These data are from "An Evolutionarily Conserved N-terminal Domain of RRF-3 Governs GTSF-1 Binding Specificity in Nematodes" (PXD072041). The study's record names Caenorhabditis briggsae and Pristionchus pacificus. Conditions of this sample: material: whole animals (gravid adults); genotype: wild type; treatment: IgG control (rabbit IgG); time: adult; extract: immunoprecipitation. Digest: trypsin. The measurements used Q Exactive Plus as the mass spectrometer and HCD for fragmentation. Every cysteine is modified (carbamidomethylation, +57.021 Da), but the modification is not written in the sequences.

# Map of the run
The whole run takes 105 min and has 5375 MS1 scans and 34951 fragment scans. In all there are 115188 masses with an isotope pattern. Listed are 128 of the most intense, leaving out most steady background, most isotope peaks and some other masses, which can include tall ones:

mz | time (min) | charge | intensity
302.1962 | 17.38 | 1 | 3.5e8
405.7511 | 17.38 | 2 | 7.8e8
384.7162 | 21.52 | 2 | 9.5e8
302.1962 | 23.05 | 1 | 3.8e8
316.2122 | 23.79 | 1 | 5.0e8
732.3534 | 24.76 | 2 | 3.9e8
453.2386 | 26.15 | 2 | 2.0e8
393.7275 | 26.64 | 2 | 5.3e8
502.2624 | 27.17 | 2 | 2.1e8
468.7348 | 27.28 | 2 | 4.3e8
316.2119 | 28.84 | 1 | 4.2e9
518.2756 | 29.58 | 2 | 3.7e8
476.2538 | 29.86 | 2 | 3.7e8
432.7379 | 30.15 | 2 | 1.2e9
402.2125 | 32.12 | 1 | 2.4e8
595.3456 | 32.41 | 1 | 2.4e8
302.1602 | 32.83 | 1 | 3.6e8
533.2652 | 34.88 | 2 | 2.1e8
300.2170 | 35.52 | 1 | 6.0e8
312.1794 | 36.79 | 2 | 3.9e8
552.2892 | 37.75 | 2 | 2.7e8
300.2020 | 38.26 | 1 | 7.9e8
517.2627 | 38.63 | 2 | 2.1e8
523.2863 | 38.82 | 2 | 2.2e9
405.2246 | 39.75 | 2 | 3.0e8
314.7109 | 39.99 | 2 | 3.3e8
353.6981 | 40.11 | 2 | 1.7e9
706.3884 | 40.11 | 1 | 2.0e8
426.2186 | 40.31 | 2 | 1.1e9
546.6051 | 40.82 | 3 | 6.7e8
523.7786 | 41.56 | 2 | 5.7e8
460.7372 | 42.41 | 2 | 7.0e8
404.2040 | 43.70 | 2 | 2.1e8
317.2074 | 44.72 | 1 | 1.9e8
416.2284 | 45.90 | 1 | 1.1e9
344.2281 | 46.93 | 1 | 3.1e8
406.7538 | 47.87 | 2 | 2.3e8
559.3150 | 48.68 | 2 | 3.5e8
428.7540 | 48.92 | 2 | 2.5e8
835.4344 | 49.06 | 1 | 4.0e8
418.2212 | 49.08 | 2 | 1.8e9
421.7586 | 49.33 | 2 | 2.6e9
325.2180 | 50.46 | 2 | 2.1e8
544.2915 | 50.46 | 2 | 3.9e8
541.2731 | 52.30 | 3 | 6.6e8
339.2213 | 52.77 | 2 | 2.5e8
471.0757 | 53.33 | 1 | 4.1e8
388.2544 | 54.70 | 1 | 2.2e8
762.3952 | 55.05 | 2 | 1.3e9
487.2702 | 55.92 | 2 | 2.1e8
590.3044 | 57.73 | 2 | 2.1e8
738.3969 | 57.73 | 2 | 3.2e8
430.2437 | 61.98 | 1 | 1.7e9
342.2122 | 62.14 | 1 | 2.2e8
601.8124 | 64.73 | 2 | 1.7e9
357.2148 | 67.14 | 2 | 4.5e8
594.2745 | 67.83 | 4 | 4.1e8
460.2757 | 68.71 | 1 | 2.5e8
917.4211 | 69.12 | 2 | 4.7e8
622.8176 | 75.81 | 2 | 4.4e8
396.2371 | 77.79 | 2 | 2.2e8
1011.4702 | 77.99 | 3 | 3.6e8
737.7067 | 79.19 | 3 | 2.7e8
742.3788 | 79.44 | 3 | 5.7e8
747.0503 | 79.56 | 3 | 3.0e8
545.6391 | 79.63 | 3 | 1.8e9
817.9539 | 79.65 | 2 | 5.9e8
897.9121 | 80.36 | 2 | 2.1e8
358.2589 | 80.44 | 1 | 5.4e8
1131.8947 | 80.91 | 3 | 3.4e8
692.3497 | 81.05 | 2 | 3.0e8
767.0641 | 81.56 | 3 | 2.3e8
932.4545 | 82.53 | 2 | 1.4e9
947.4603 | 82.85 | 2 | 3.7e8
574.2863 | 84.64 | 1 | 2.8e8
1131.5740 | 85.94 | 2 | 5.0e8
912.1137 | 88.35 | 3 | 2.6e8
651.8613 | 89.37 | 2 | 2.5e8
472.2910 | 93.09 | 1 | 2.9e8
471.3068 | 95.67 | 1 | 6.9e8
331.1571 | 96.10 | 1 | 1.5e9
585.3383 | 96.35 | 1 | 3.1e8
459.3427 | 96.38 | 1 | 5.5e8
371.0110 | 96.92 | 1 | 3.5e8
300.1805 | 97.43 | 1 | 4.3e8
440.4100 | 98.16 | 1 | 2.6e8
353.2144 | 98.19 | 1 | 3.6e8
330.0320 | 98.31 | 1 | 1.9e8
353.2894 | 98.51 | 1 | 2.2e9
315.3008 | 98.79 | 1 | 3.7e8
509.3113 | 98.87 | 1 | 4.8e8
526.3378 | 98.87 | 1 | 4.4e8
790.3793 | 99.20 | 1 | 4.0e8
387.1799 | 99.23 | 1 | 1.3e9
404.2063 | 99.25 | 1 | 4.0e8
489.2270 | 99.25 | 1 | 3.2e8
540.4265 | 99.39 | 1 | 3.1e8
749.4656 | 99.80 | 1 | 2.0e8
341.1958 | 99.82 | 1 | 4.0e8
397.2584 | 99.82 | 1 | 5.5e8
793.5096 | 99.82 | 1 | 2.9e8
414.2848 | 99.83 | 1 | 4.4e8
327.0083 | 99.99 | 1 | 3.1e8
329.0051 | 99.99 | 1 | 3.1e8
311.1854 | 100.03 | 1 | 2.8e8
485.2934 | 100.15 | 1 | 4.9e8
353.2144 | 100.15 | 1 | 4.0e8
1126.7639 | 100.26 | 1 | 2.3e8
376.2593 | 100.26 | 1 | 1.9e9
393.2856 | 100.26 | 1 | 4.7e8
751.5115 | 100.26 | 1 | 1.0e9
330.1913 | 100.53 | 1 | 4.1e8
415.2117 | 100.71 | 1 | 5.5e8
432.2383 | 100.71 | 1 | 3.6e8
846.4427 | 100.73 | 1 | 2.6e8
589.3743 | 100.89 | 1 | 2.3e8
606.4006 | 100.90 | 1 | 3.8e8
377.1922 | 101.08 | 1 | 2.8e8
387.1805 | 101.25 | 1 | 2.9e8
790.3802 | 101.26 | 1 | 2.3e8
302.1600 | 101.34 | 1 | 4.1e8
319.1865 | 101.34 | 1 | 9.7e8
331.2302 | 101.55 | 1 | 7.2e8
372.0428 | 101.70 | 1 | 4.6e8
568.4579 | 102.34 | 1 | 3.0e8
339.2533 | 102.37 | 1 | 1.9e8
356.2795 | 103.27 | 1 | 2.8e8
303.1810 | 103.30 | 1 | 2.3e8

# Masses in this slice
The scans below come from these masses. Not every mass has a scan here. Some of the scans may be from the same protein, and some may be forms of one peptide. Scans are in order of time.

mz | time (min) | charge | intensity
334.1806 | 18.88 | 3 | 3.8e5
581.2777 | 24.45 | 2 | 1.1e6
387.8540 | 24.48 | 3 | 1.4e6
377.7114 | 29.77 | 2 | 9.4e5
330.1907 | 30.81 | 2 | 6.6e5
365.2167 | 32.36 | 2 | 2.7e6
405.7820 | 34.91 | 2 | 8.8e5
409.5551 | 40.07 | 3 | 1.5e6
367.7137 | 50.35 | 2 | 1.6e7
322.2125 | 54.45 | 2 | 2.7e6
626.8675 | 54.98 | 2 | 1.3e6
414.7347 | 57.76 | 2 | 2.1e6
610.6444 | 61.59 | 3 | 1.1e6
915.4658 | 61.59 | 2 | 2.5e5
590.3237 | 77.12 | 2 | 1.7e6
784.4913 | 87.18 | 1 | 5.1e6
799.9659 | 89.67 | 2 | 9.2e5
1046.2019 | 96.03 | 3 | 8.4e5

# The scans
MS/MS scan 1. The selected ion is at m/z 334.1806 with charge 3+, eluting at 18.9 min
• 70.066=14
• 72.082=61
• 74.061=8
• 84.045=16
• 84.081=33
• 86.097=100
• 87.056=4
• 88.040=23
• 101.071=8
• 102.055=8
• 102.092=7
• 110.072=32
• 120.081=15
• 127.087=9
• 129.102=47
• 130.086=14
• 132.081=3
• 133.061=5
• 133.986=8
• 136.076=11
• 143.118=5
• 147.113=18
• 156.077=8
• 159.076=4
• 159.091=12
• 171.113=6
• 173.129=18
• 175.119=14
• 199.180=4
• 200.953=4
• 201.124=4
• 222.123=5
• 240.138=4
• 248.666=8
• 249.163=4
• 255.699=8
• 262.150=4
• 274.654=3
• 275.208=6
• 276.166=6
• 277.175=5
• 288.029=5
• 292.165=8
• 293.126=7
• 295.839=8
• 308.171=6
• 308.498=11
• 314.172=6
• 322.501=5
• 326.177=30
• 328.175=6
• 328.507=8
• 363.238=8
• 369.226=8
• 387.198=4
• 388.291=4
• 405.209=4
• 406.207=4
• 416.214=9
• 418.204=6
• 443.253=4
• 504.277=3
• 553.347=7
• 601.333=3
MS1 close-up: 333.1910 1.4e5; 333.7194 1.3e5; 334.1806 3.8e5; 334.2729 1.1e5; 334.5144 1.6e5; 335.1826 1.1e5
Peptide call: DCHSLLKK
Conf.: medium, 70%
Assignments: y1 = 147.113 | y1^2 = 74.061 | y2 = 275.208 | y3 = 388.291 | y6^2 = 363.238 | y7^2 = 443.253 | y7^3 = 295.839 | y1-H2O = 129.102 | y1-NH3 = 130.086 | a1 = 88.040 | prec-H2O^3 = 328.175 | prec-NH3^3 = 328.507 | imm(K-NH3) = 84.081 | imm(L/I) = 86.097 | imm(H) = 110.072

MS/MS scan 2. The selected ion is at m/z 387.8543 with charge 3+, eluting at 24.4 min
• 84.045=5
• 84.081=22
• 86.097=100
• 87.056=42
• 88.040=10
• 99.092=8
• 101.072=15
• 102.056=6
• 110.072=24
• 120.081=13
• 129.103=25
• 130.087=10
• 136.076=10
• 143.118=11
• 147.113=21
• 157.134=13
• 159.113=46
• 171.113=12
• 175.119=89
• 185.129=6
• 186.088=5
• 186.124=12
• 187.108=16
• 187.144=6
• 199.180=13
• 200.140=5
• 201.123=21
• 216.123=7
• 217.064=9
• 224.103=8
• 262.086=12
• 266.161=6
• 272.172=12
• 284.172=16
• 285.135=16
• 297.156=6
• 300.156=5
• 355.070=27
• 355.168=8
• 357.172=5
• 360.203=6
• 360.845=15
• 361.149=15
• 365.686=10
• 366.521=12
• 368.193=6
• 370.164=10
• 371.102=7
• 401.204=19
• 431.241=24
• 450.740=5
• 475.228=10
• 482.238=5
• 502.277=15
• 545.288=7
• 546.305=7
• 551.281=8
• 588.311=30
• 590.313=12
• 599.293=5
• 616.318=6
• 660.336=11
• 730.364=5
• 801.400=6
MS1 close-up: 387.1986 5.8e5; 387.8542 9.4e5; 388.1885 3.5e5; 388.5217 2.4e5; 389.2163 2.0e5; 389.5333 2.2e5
Peptide call: M[Oxidation]NVANNAFHK
Conf.: high, 99%
Assignments: y1 = 147.113 | y2 = 284.172 | y3 = 431.241 | y3^2 = 216.123 | y4 = 502.277 | y5 = 616.318 | y6 = 730.364 | y6^2 = 365.686 | y7 = 801.400 | y7^2 = 401.204 | y8^2 = 450.740 | b2 = 262.086 | y1-H2O = 129.103 | y1-NH3 = 130.087 | y2-H2O = 266.161 | y5-NH3 = 599.293 | y6-NH3^2 = 357.172 | b3-CH4SO = 297.156 | b4-CH4SO = 368.193 | b5-CH4SO = 482.238 | prec-CH4SO^3 = 366.521 | imm(K-NH3) = 84.081 | imm(N) = 87.056 | imm(H) = 110.072 | imm(F) = 120.081

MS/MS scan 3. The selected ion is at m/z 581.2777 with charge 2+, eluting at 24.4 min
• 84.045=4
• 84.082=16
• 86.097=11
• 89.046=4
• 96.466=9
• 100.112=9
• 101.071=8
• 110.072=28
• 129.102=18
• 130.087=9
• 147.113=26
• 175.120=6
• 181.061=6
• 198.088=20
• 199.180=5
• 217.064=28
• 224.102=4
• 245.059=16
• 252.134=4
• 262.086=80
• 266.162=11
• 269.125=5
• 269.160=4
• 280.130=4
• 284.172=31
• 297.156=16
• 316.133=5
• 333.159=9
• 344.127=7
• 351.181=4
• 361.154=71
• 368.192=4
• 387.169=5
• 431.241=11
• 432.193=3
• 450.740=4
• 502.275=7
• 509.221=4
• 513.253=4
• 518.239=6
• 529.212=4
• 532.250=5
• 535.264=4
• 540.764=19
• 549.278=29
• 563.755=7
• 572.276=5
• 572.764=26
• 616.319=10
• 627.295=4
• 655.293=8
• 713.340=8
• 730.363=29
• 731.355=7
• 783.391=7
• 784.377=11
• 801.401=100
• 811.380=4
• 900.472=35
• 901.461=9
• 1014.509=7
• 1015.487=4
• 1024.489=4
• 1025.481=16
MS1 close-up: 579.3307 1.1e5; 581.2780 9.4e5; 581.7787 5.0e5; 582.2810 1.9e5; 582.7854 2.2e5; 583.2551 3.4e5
The same neutral mass as scan 2, in a different charge state and at about the same time. The peaks in common include that scan's y1, y2, y3, y4, y5, y6, y7 and y8^2.
Peptide call: M[Oxidation]NVANNAFHK
Conf.: high, 99%
Assignments: y1 = 147.113 | y2 = 284.172 | y3 = 431.241 | y4 = 502.275 | y5 = 616.319 | y6 = 730.363 | y7 = 801.401 | y8 = 900.472 | y8^2 = 450.740 | y9 = 1014.509 | b2 = 262.086 | b3 = 361.154 | b4 = 432.193 | y1-H2O = 129.102 | y1-NH3 = 130.087 | y2-H2O = 266.162 | y6-NH3 = 713.340 | y7-NH3 = 784.377 | b2-CH4SO = 198.088 | b2-NH3 = 245.059 | b3-CH4SO = 297.156 | b3-NH3 = 344.127 | b4-CH4SO = 368.192 | b5-NH3 = 529.212 | a3 = 333.159 | prec-CH4SO^2 = 549.278 | prec-H2O^2 = 572.276 | prec-NH3^2 = 572.764 | imm(K-NH3) = 84.082 | imm(H) = 110.072

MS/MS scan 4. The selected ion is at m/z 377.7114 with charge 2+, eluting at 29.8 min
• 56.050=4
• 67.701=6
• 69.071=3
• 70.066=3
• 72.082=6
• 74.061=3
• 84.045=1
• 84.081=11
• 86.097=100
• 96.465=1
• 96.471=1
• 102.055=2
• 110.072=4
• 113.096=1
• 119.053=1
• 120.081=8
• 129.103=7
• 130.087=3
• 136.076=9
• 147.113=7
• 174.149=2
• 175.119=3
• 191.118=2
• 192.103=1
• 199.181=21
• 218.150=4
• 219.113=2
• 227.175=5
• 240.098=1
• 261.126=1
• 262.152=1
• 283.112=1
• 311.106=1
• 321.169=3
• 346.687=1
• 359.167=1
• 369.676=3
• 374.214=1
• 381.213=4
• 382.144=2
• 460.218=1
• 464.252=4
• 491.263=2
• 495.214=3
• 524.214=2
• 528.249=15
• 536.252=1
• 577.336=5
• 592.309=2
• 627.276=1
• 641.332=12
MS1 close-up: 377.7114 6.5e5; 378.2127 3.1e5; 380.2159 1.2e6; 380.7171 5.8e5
Peptide call: no peptide assigned

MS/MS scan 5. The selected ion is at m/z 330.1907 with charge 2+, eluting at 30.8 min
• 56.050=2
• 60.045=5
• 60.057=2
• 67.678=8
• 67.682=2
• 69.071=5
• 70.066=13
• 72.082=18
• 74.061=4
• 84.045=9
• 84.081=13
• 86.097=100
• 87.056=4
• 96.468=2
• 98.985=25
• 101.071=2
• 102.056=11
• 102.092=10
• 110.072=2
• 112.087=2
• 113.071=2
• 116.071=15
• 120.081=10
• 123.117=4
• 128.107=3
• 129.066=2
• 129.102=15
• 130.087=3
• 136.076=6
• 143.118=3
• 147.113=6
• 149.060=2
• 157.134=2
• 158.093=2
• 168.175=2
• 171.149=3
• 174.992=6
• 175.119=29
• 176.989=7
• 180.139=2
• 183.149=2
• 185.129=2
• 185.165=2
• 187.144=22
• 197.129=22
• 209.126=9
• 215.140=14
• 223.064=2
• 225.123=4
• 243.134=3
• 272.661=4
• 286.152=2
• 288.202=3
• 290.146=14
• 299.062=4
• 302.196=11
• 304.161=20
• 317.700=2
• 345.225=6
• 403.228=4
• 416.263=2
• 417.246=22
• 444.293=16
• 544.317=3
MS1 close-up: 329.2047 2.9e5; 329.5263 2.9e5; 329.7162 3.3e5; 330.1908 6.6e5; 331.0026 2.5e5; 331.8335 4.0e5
Peptide call: no confident match

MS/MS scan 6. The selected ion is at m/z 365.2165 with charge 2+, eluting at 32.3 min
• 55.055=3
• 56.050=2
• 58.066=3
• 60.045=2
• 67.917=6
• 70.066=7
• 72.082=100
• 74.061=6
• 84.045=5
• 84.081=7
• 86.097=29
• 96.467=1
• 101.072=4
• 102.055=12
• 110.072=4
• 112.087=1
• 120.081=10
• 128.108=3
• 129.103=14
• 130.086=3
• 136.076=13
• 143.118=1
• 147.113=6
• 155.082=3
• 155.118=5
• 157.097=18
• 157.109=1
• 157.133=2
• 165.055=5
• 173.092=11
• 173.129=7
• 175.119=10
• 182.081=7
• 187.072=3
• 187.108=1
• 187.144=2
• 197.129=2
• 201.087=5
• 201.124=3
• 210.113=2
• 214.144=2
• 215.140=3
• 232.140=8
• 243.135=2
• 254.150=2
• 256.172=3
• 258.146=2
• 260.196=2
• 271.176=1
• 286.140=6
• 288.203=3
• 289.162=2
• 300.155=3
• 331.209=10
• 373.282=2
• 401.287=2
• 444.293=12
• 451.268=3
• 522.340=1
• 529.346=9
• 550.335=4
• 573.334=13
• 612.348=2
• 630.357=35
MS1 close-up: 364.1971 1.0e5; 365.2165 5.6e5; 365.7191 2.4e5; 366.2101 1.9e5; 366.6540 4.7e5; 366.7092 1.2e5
Peptide call: VGELVGR
Conf.: high, 99%
Assignments: y1 = 175.119 | y2 = 232.140 | y3 = 331.209 | y4 = 444.293 | y5 = 573.334 | y6 = 630.357 | b2 = 157.097 | b3 = 286.140 | y1-H2O = 157.109 | y6-H2O = 612.348 | a2 = 129.103 | a3 = 258.146 | internal GE = 187.072 | internal EL-CO = 215.140 | internal EL = 243.135 | internal GEL = 300.155 | imm(V) = 72.082 | imm(E-H2O) = 84.045 | imm(L/I) = 86.097 | imm(E) = 102.055 | imm(R-NH3) = 112.087

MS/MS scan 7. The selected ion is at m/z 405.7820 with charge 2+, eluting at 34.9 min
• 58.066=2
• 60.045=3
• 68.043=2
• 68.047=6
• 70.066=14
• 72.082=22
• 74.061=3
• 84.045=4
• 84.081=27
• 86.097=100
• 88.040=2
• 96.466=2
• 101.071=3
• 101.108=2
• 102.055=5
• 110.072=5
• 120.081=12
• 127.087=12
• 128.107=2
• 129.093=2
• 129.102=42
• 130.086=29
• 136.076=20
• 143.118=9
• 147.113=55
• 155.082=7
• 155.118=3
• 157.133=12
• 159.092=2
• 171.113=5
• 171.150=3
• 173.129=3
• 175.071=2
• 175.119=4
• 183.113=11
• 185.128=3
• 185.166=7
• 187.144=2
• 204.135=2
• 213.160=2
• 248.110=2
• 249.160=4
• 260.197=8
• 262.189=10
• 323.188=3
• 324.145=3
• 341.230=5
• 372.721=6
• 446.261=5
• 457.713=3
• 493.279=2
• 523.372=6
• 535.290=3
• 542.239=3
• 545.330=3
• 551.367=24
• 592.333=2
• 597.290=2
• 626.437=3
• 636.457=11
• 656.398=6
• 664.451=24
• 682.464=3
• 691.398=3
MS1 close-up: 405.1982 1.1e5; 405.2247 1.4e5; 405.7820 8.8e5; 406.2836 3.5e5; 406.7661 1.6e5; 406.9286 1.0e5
Peptide call: unknown

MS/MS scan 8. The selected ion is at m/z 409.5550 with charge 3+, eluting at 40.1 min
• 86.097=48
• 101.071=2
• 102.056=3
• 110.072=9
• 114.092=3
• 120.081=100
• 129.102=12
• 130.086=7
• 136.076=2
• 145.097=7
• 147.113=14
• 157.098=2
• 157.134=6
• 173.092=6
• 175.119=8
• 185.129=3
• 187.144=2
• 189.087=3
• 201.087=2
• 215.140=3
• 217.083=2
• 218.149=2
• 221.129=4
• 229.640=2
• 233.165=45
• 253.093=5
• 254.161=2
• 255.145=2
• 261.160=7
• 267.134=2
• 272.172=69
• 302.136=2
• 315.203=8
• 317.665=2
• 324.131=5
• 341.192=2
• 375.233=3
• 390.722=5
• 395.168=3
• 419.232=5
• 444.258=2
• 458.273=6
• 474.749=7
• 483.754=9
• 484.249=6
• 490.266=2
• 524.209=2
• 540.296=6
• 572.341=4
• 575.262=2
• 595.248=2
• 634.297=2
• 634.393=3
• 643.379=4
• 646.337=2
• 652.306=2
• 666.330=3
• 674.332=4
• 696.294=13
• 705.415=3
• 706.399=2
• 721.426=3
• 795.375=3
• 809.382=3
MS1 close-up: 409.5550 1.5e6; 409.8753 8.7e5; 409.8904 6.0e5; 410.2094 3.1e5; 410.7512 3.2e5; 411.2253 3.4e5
Peptide call: FIEGHAGSLPAK
Conf.: high, 98%
Assignments: y1 = 147.113 | y2 = 218.149 | y3 = 315.203 | y6 = 572.341 | y7 = 643.379 | y8^2 = 390.722 | y9^2 = 419.232 | y10^2 = 483.754 | y11^2 = 540.296 | b2 = 261.160 | y1-H2O = 129.102 | y1-NH3 = 130.086 | y10-H2O^2 = 474.749 | a2 = 233.165 | internal EGH = 324.131 | internal EGHA = 395.168 | imm(L/I) = 86.097 | imm(E) = 102.056 | imm(H) = 110.072 | imm(F) = 120.081

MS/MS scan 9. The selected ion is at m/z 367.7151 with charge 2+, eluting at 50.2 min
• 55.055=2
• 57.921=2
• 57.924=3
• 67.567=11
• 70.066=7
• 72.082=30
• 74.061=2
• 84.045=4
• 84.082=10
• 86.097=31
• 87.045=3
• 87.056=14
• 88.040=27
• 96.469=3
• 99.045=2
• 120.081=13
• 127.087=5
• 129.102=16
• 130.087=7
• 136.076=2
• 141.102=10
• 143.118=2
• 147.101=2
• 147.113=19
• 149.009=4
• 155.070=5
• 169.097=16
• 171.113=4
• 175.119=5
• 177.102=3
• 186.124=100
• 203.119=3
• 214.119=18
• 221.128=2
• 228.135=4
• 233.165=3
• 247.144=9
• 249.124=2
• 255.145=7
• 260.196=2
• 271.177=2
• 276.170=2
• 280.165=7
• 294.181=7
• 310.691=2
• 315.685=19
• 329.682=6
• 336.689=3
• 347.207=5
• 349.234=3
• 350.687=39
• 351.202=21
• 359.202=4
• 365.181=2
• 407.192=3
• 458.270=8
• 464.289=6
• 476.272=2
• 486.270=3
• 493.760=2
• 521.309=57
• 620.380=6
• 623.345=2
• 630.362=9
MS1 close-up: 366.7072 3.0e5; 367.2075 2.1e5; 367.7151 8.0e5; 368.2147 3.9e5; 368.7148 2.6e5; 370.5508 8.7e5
Peptide call: GGVGGFLK
Conf.: medium, 70%
Assignments: y1 = 147.113 | y2 = 260.196 | y4 = 464.289 | y5 = 521.309 | y6 = 620.380 | y6^2 = 310.691 | b3 = 214.119 | y1-H2O = 129.102 | y1-NH3 = 130.087 | a2 = 87.056 | a3 = 186.124 | prec-NH3^2 = 359.202 | imm(V) = 72.082 | imm(K-NH3) = 84.082 | imm(L/I) = 86.097 | imm(F) = 120.081

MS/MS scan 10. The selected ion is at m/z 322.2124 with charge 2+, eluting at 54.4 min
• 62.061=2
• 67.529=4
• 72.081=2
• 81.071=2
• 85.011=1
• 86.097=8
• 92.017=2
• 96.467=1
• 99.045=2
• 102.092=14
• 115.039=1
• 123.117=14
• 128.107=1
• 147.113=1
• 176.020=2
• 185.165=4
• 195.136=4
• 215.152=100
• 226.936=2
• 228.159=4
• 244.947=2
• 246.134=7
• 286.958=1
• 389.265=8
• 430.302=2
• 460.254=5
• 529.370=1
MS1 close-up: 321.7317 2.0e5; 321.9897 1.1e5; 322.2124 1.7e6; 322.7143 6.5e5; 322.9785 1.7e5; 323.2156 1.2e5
Peptide call: no peptide assigned

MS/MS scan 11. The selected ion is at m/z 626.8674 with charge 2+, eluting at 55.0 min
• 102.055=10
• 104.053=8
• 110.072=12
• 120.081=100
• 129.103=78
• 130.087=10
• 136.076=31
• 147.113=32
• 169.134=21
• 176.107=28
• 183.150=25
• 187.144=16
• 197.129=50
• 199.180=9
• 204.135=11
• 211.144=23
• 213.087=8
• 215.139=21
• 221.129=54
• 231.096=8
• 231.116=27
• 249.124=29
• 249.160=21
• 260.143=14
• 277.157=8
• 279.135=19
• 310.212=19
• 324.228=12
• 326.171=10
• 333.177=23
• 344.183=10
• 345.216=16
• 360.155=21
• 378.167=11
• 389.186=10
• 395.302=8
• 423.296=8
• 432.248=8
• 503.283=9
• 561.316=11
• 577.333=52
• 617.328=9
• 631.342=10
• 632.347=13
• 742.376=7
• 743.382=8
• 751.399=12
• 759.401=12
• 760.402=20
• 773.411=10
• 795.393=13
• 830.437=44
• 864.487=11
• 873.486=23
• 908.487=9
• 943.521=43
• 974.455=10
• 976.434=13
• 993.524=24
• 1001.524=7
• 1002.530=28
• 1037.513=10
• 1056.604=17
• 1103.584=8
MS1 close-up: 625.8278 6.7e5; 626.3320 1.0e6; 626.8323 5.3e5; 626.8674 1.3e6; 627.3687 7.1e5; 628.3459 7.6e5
Peptide call: VPILGTQQAPTK
Conf.: high, 99%
Assignments: y1 = 147.113 | y3 = 345.216 | y7 = 773.411 | y8 = 830.437 | y9 = 943.521 | y10 = 1056.604 | y11^2 = 577.333 | b2 = 197.129 | b3 = 310.212 | b4 = 423.296 | y1-H2O = 129.103 | y1-NH3 = 130.087 | a2 = 169.134 | a4 = 395.302 | internal PIL = 324.228
Probable second peptide in the scan: FTELQQAVGEK, 2+, precursor 625.33. Ions: b2 = 249.124 | y3 = 333.177 | b3 = 378.167 | y4 = 432.248 | y5 = 503.283 | y6 = 631.342 | y7 = 759.401 | y9 = 1001.524

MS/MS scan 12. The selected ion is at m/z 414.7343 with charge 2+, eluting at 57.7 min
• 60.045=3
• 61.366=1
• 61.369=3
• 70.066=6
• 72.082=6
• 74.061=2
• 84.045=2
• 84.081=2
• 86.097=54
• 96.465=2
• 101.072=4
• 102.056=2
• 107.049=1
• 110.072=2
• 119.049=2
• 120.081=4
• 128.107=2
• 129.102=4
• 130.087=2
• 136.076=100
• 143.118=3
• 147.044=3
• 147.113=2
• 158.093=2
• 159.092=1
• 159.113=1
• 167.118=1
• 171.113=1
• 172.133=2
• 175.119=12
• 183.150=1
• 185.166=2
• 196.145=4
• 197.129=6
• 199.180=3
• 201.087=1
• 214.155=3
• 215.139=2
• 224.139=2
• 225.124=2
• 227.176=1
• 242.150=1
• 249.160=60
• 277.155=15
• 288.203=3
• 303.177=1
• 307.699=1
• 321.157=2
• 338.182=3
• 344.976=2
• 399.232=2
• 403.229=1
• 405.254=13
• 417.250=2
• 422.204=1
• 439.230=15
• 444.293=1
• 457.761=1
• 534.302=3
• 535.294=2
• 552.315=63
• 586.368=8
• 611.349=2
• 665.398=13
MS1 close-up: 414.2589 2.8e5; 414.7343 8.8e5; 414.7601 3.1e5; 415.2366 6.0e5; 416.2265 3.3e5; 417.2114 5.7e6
Peptide call: unknown

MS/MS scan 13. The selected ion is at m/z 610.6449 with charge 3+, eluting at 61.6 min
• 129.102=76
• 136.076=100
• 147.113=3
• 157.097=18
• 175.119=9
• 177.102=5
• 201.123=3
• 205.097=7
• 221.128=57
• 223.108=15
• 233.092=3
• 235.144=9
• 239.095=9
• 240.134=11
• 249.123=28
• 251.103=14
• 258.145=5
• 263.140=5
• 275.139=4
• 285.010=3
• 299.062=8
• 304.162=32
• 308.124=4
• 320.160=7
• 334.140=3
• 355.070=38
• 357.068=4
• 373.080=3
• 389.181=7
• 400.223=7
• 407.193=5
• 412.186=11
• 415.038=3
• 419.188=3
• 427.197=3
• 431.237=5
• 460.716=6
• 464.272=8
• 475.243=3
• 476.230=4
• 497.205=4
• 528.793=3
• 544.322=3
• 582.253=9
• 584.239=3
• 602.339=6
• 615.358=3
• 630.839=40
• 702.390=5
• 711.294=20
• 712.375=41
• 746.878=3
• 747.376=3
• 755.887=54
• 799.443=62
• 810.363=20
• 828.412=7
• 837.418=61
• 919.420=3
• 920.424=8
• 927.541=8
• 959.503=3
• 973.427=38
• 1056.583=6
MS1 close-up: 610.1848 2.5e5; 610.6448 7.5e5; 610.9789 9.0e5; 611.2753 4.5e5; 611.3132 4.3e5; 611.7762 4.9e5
Peptide call: GVYSYGFEKPSAIQQR
Conf.: high, 99%
Assignments: y1 = 175.119 | y3 = 431.237 | y4 = 544.322 | y5 = 615.358 | y6 = 702.390 | y7 = 799.443 | y7^2 = 400.223 | y8 = 927.541 | y8^2 = 464.272 | y9 = 1056.583 | y9^2 = 528.793 | y11^2 = 630.839 | y12^2 = 712.375 | y13^2 = 755.887 | y14^2 = 837.418 | b2 = 157.097 | b3 = 320.160 | b4 = 407.193 | b15^2 = 828.412 | y13-H2O^2 = 746.878 | y13-NH3^2 = 747.376 | b4-H2O = 389.181 | a2 = 129.102 | internal GF-CO = 177.102 | internal GF = 205.097 | internal YS-CO = 223.108 | internal YS-H2O = 233.092 | internal VY-CO = 235.144 | internal EK-H2O = 240.134 | internal YS = 251.103 | internal EK = 258.145 | internal VY = 263.140 | internal SYG = 308.124 | internal GFE = 334.140 | internal YGFE = 497.205 | imm(Y) = 136.076
Probable second peptide in the scan: TFYVEYDER, 2+, precursor 611.27. Ions: b2 = 249.123 | y2 = 304.162 | b3 = 412.186 | y3 = 419.188 | y4 = 582.253 | y5 = 711.294 | y6 = 810.363 | y7 = 973.427

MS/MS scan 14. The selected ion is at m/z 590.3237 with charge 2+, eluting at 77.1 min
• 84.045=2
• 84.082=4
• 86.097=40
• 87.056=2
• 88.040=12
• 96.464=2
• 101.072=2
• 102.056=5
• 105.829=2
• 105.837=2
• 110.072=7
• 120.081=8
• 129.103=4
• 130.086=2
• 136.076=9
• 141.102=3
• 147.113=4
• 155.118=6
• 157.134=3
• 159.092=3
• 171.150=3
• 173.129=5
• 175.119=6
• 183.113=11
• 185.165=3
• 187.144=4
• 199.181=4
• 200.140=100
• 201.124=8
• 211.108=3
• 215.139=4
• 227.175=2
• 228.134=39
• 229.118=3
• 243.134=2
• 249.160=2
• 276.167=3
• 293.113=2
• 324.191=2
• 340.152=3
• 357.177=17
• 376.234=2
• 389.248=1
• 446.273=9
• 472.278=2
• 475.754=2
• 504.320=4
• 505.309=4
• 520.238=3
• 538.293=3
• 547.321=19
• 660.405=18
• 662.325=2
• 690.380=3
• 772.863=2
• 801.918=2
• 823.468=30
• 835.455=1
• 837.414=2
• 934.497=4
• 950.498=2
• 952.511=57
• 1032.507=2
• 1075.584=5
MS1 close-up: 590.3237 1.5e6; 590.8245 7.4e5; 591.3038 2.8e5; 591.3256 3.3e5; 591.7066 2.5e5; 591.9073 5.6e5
Peptide call: NIEYLTGLTR
Conf.: high, 99%
Assignments: y1 = 175.119 | y2 = 276.167 | y3 = 389.248 | y4 = 446.273 | y5 = 547.321 | y6 = 660.405 | y7 = 823.468 | y8 = 952.511 | b2 = 228.134 | b3 = 357.177 | b4 = 520.238 | y8-H2O = 934.497 | b2-NH3 = 211.108 | b3-NH3 = 340.152 | a1 = 87.056 | a2 = 200.140 | internal LT-CO = 187.144 | internal LT = 215.139 | internal IE = 243.134 | internal EY = 293.113 | imm(E-H2O) = 84.045 | imm(L/I) = 86.097 | imm(E) = 102.056 | imm(Y) = 136.076

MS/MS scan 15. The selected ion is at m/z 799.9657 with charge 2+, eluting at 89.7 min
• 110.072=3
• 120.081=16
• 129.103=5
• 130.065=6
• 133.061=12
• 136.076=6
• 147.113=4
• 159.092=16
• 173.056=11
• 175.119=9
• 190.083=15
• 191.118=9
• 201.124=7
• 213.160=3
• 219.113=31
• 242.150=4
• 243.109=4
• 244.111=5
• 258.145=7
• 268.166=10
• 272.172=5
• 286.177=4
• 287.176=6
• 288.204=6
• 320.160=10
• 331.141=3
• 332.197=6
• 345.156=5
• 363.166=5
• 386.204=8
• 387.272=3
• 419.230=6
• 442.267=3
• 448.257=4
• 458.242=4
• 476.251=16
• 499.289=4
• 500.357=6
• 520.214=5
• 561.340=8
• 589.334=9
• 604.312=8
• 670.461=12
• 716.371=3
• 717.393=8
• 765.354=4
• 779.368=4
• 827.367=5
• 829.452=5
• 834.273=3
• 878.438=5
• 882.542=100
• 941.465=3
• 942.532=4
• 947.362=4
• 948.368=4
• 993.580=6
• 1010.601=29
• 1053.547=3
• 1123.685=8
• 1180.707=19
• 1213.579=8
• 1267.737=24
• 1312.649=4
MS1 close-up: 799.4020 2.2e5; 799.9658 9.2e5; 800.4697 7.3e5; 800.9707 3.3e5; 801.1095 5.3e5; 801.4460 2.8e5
Peptide call: FAISGLQPDGILVLR
Conf.: high, 99%
Assignments: y1 = 175.119 | y2 = 288.204 | y3 = 387.272 | y4 = 500.357 | y6 = 670.461 | y8 = 882.542 | y9 = 1010.601 | y10 = 1123.685 | y11 = 1180.707 | y12 = 1267.737 | b2 = 219.113 | b3 = 332.197 | b4 = 419.230 | b5 = 476.251 | b6 = 589.334 | b7 = 717.393 | y9-NH3 = 993.580 | b5-H2O = 458.242 | a2 = 191.118 | a5 = 448.257 | a6 = 561.340 | internal DG = 173.056 | internal IS = 201.124 | internal LV = 213.160 | internal LQ = 242.150 | internal ISG = 258.145 | internal SGLQ = 386.204 | imm(F) = 120.081

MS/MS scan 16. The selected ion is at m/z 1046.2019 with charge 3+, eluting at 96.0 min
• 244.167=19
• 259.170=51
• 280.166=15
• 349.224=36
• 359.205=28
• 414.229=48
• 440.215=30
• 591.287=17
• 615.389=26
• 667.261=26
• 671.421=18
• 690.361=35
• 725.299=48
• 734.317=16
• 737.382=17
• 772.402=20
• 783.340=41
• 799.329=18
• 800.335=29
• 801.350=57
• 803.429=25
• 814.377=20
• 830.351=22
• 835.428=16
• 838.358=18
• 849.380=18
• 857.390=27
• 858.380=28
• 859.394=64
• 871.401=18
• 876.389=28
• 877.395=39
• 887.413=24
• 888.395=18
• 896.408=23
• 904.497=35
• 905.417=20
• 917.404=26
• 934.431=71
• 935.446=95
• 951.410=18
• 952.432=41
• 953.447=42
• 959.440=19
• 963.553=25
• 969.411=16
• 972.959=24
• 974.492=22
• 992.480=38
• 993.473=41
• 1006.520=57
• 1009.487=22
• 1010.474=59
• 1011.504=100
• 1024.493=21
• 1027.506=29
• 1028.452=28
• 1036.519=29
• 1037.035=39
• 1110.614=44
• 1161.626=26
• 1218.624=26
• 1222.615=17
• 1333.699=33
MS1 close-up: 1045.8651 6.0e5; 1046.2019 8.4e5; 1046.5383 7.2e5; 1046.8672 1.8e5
Peptide call: no confident match

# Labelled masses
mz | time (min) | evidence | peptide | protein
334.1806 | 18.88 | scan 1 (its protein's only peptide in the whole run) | DCHSLLKK (uncertain) | Phosphagen kinase N-terminal domain-containing protein (A0A2A6B565), if the peptide is right (rests on one peptide)
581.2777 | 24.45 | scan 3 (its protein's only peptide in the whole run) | M[Oxidation]NVANNAFHK | Alpha-1,3-mannosyl-glycoprotein 2-beta-N-acetylglucosaminyltransferase (A0A2A6BFY8) (rests on one peptide)
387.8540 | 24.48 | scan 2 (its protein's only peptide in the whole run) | M[Oxidation]NVANNAFHK | Alpha-1,3-mannosyl-glycoprotein 2-beta-N-acetylglucosaminyltransferase (A0A2A6BFY8) (rests on one peptide)
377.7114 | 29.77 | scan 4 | unlabelled | -
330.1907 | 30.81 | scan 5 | unlabelled | -
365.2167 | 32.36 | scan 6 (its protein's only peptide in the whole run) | VGELVGR | Hum-5 (A0A2A6BAZ7) (rests on one peptide)
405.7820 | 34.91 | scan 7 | unlabelled | -
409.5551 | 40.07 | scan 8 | FIEGHAGSLPAK | Innexin (A0A2A6BD98)
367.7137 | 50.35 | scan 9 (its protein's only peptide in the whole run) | GGVGGFLK (uncertain) | HEAT repeat-containing protein 5A (A0A2A6CRY3), if the peptide is right (rests on one peptide)
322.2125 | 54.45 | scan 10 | unlabelled | -
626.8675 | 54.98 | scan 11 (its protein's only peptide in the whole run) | VPILGTQQAPTK | Sugar transporter SWEET (A0A2A6CAD3) (rests on one peptide)
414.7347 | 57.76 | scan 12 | unlabelled | -
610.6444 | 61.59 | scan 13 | GVYSYGFEKPSAIQQR | RNA helicase (A0A8R1Z2Q8)
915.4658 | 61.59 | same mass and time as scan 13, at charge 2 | GVYSYGFEKPSAIQQR | RNA helicase (A0A8R1Z2Q8)
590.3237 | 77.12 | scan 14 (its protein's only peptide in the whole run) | NIEYLTGLTR | Uncharacterized protein (A0AAE9IS01) (rests on one peptide)
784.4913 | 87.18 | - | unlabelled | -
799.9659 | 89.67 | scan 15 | FAISGLQPDGILVLR | Innexin (A0A2A6BD98)
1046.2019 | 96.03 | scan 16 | unlabelled | -

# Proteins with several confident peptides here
- Scans 8 and 15: 2 peptides of Innexin (WBGene00096404, A0A2A6BD98, Pristionchus pacificus). These scans cover residues 312-338 of its 404 residues.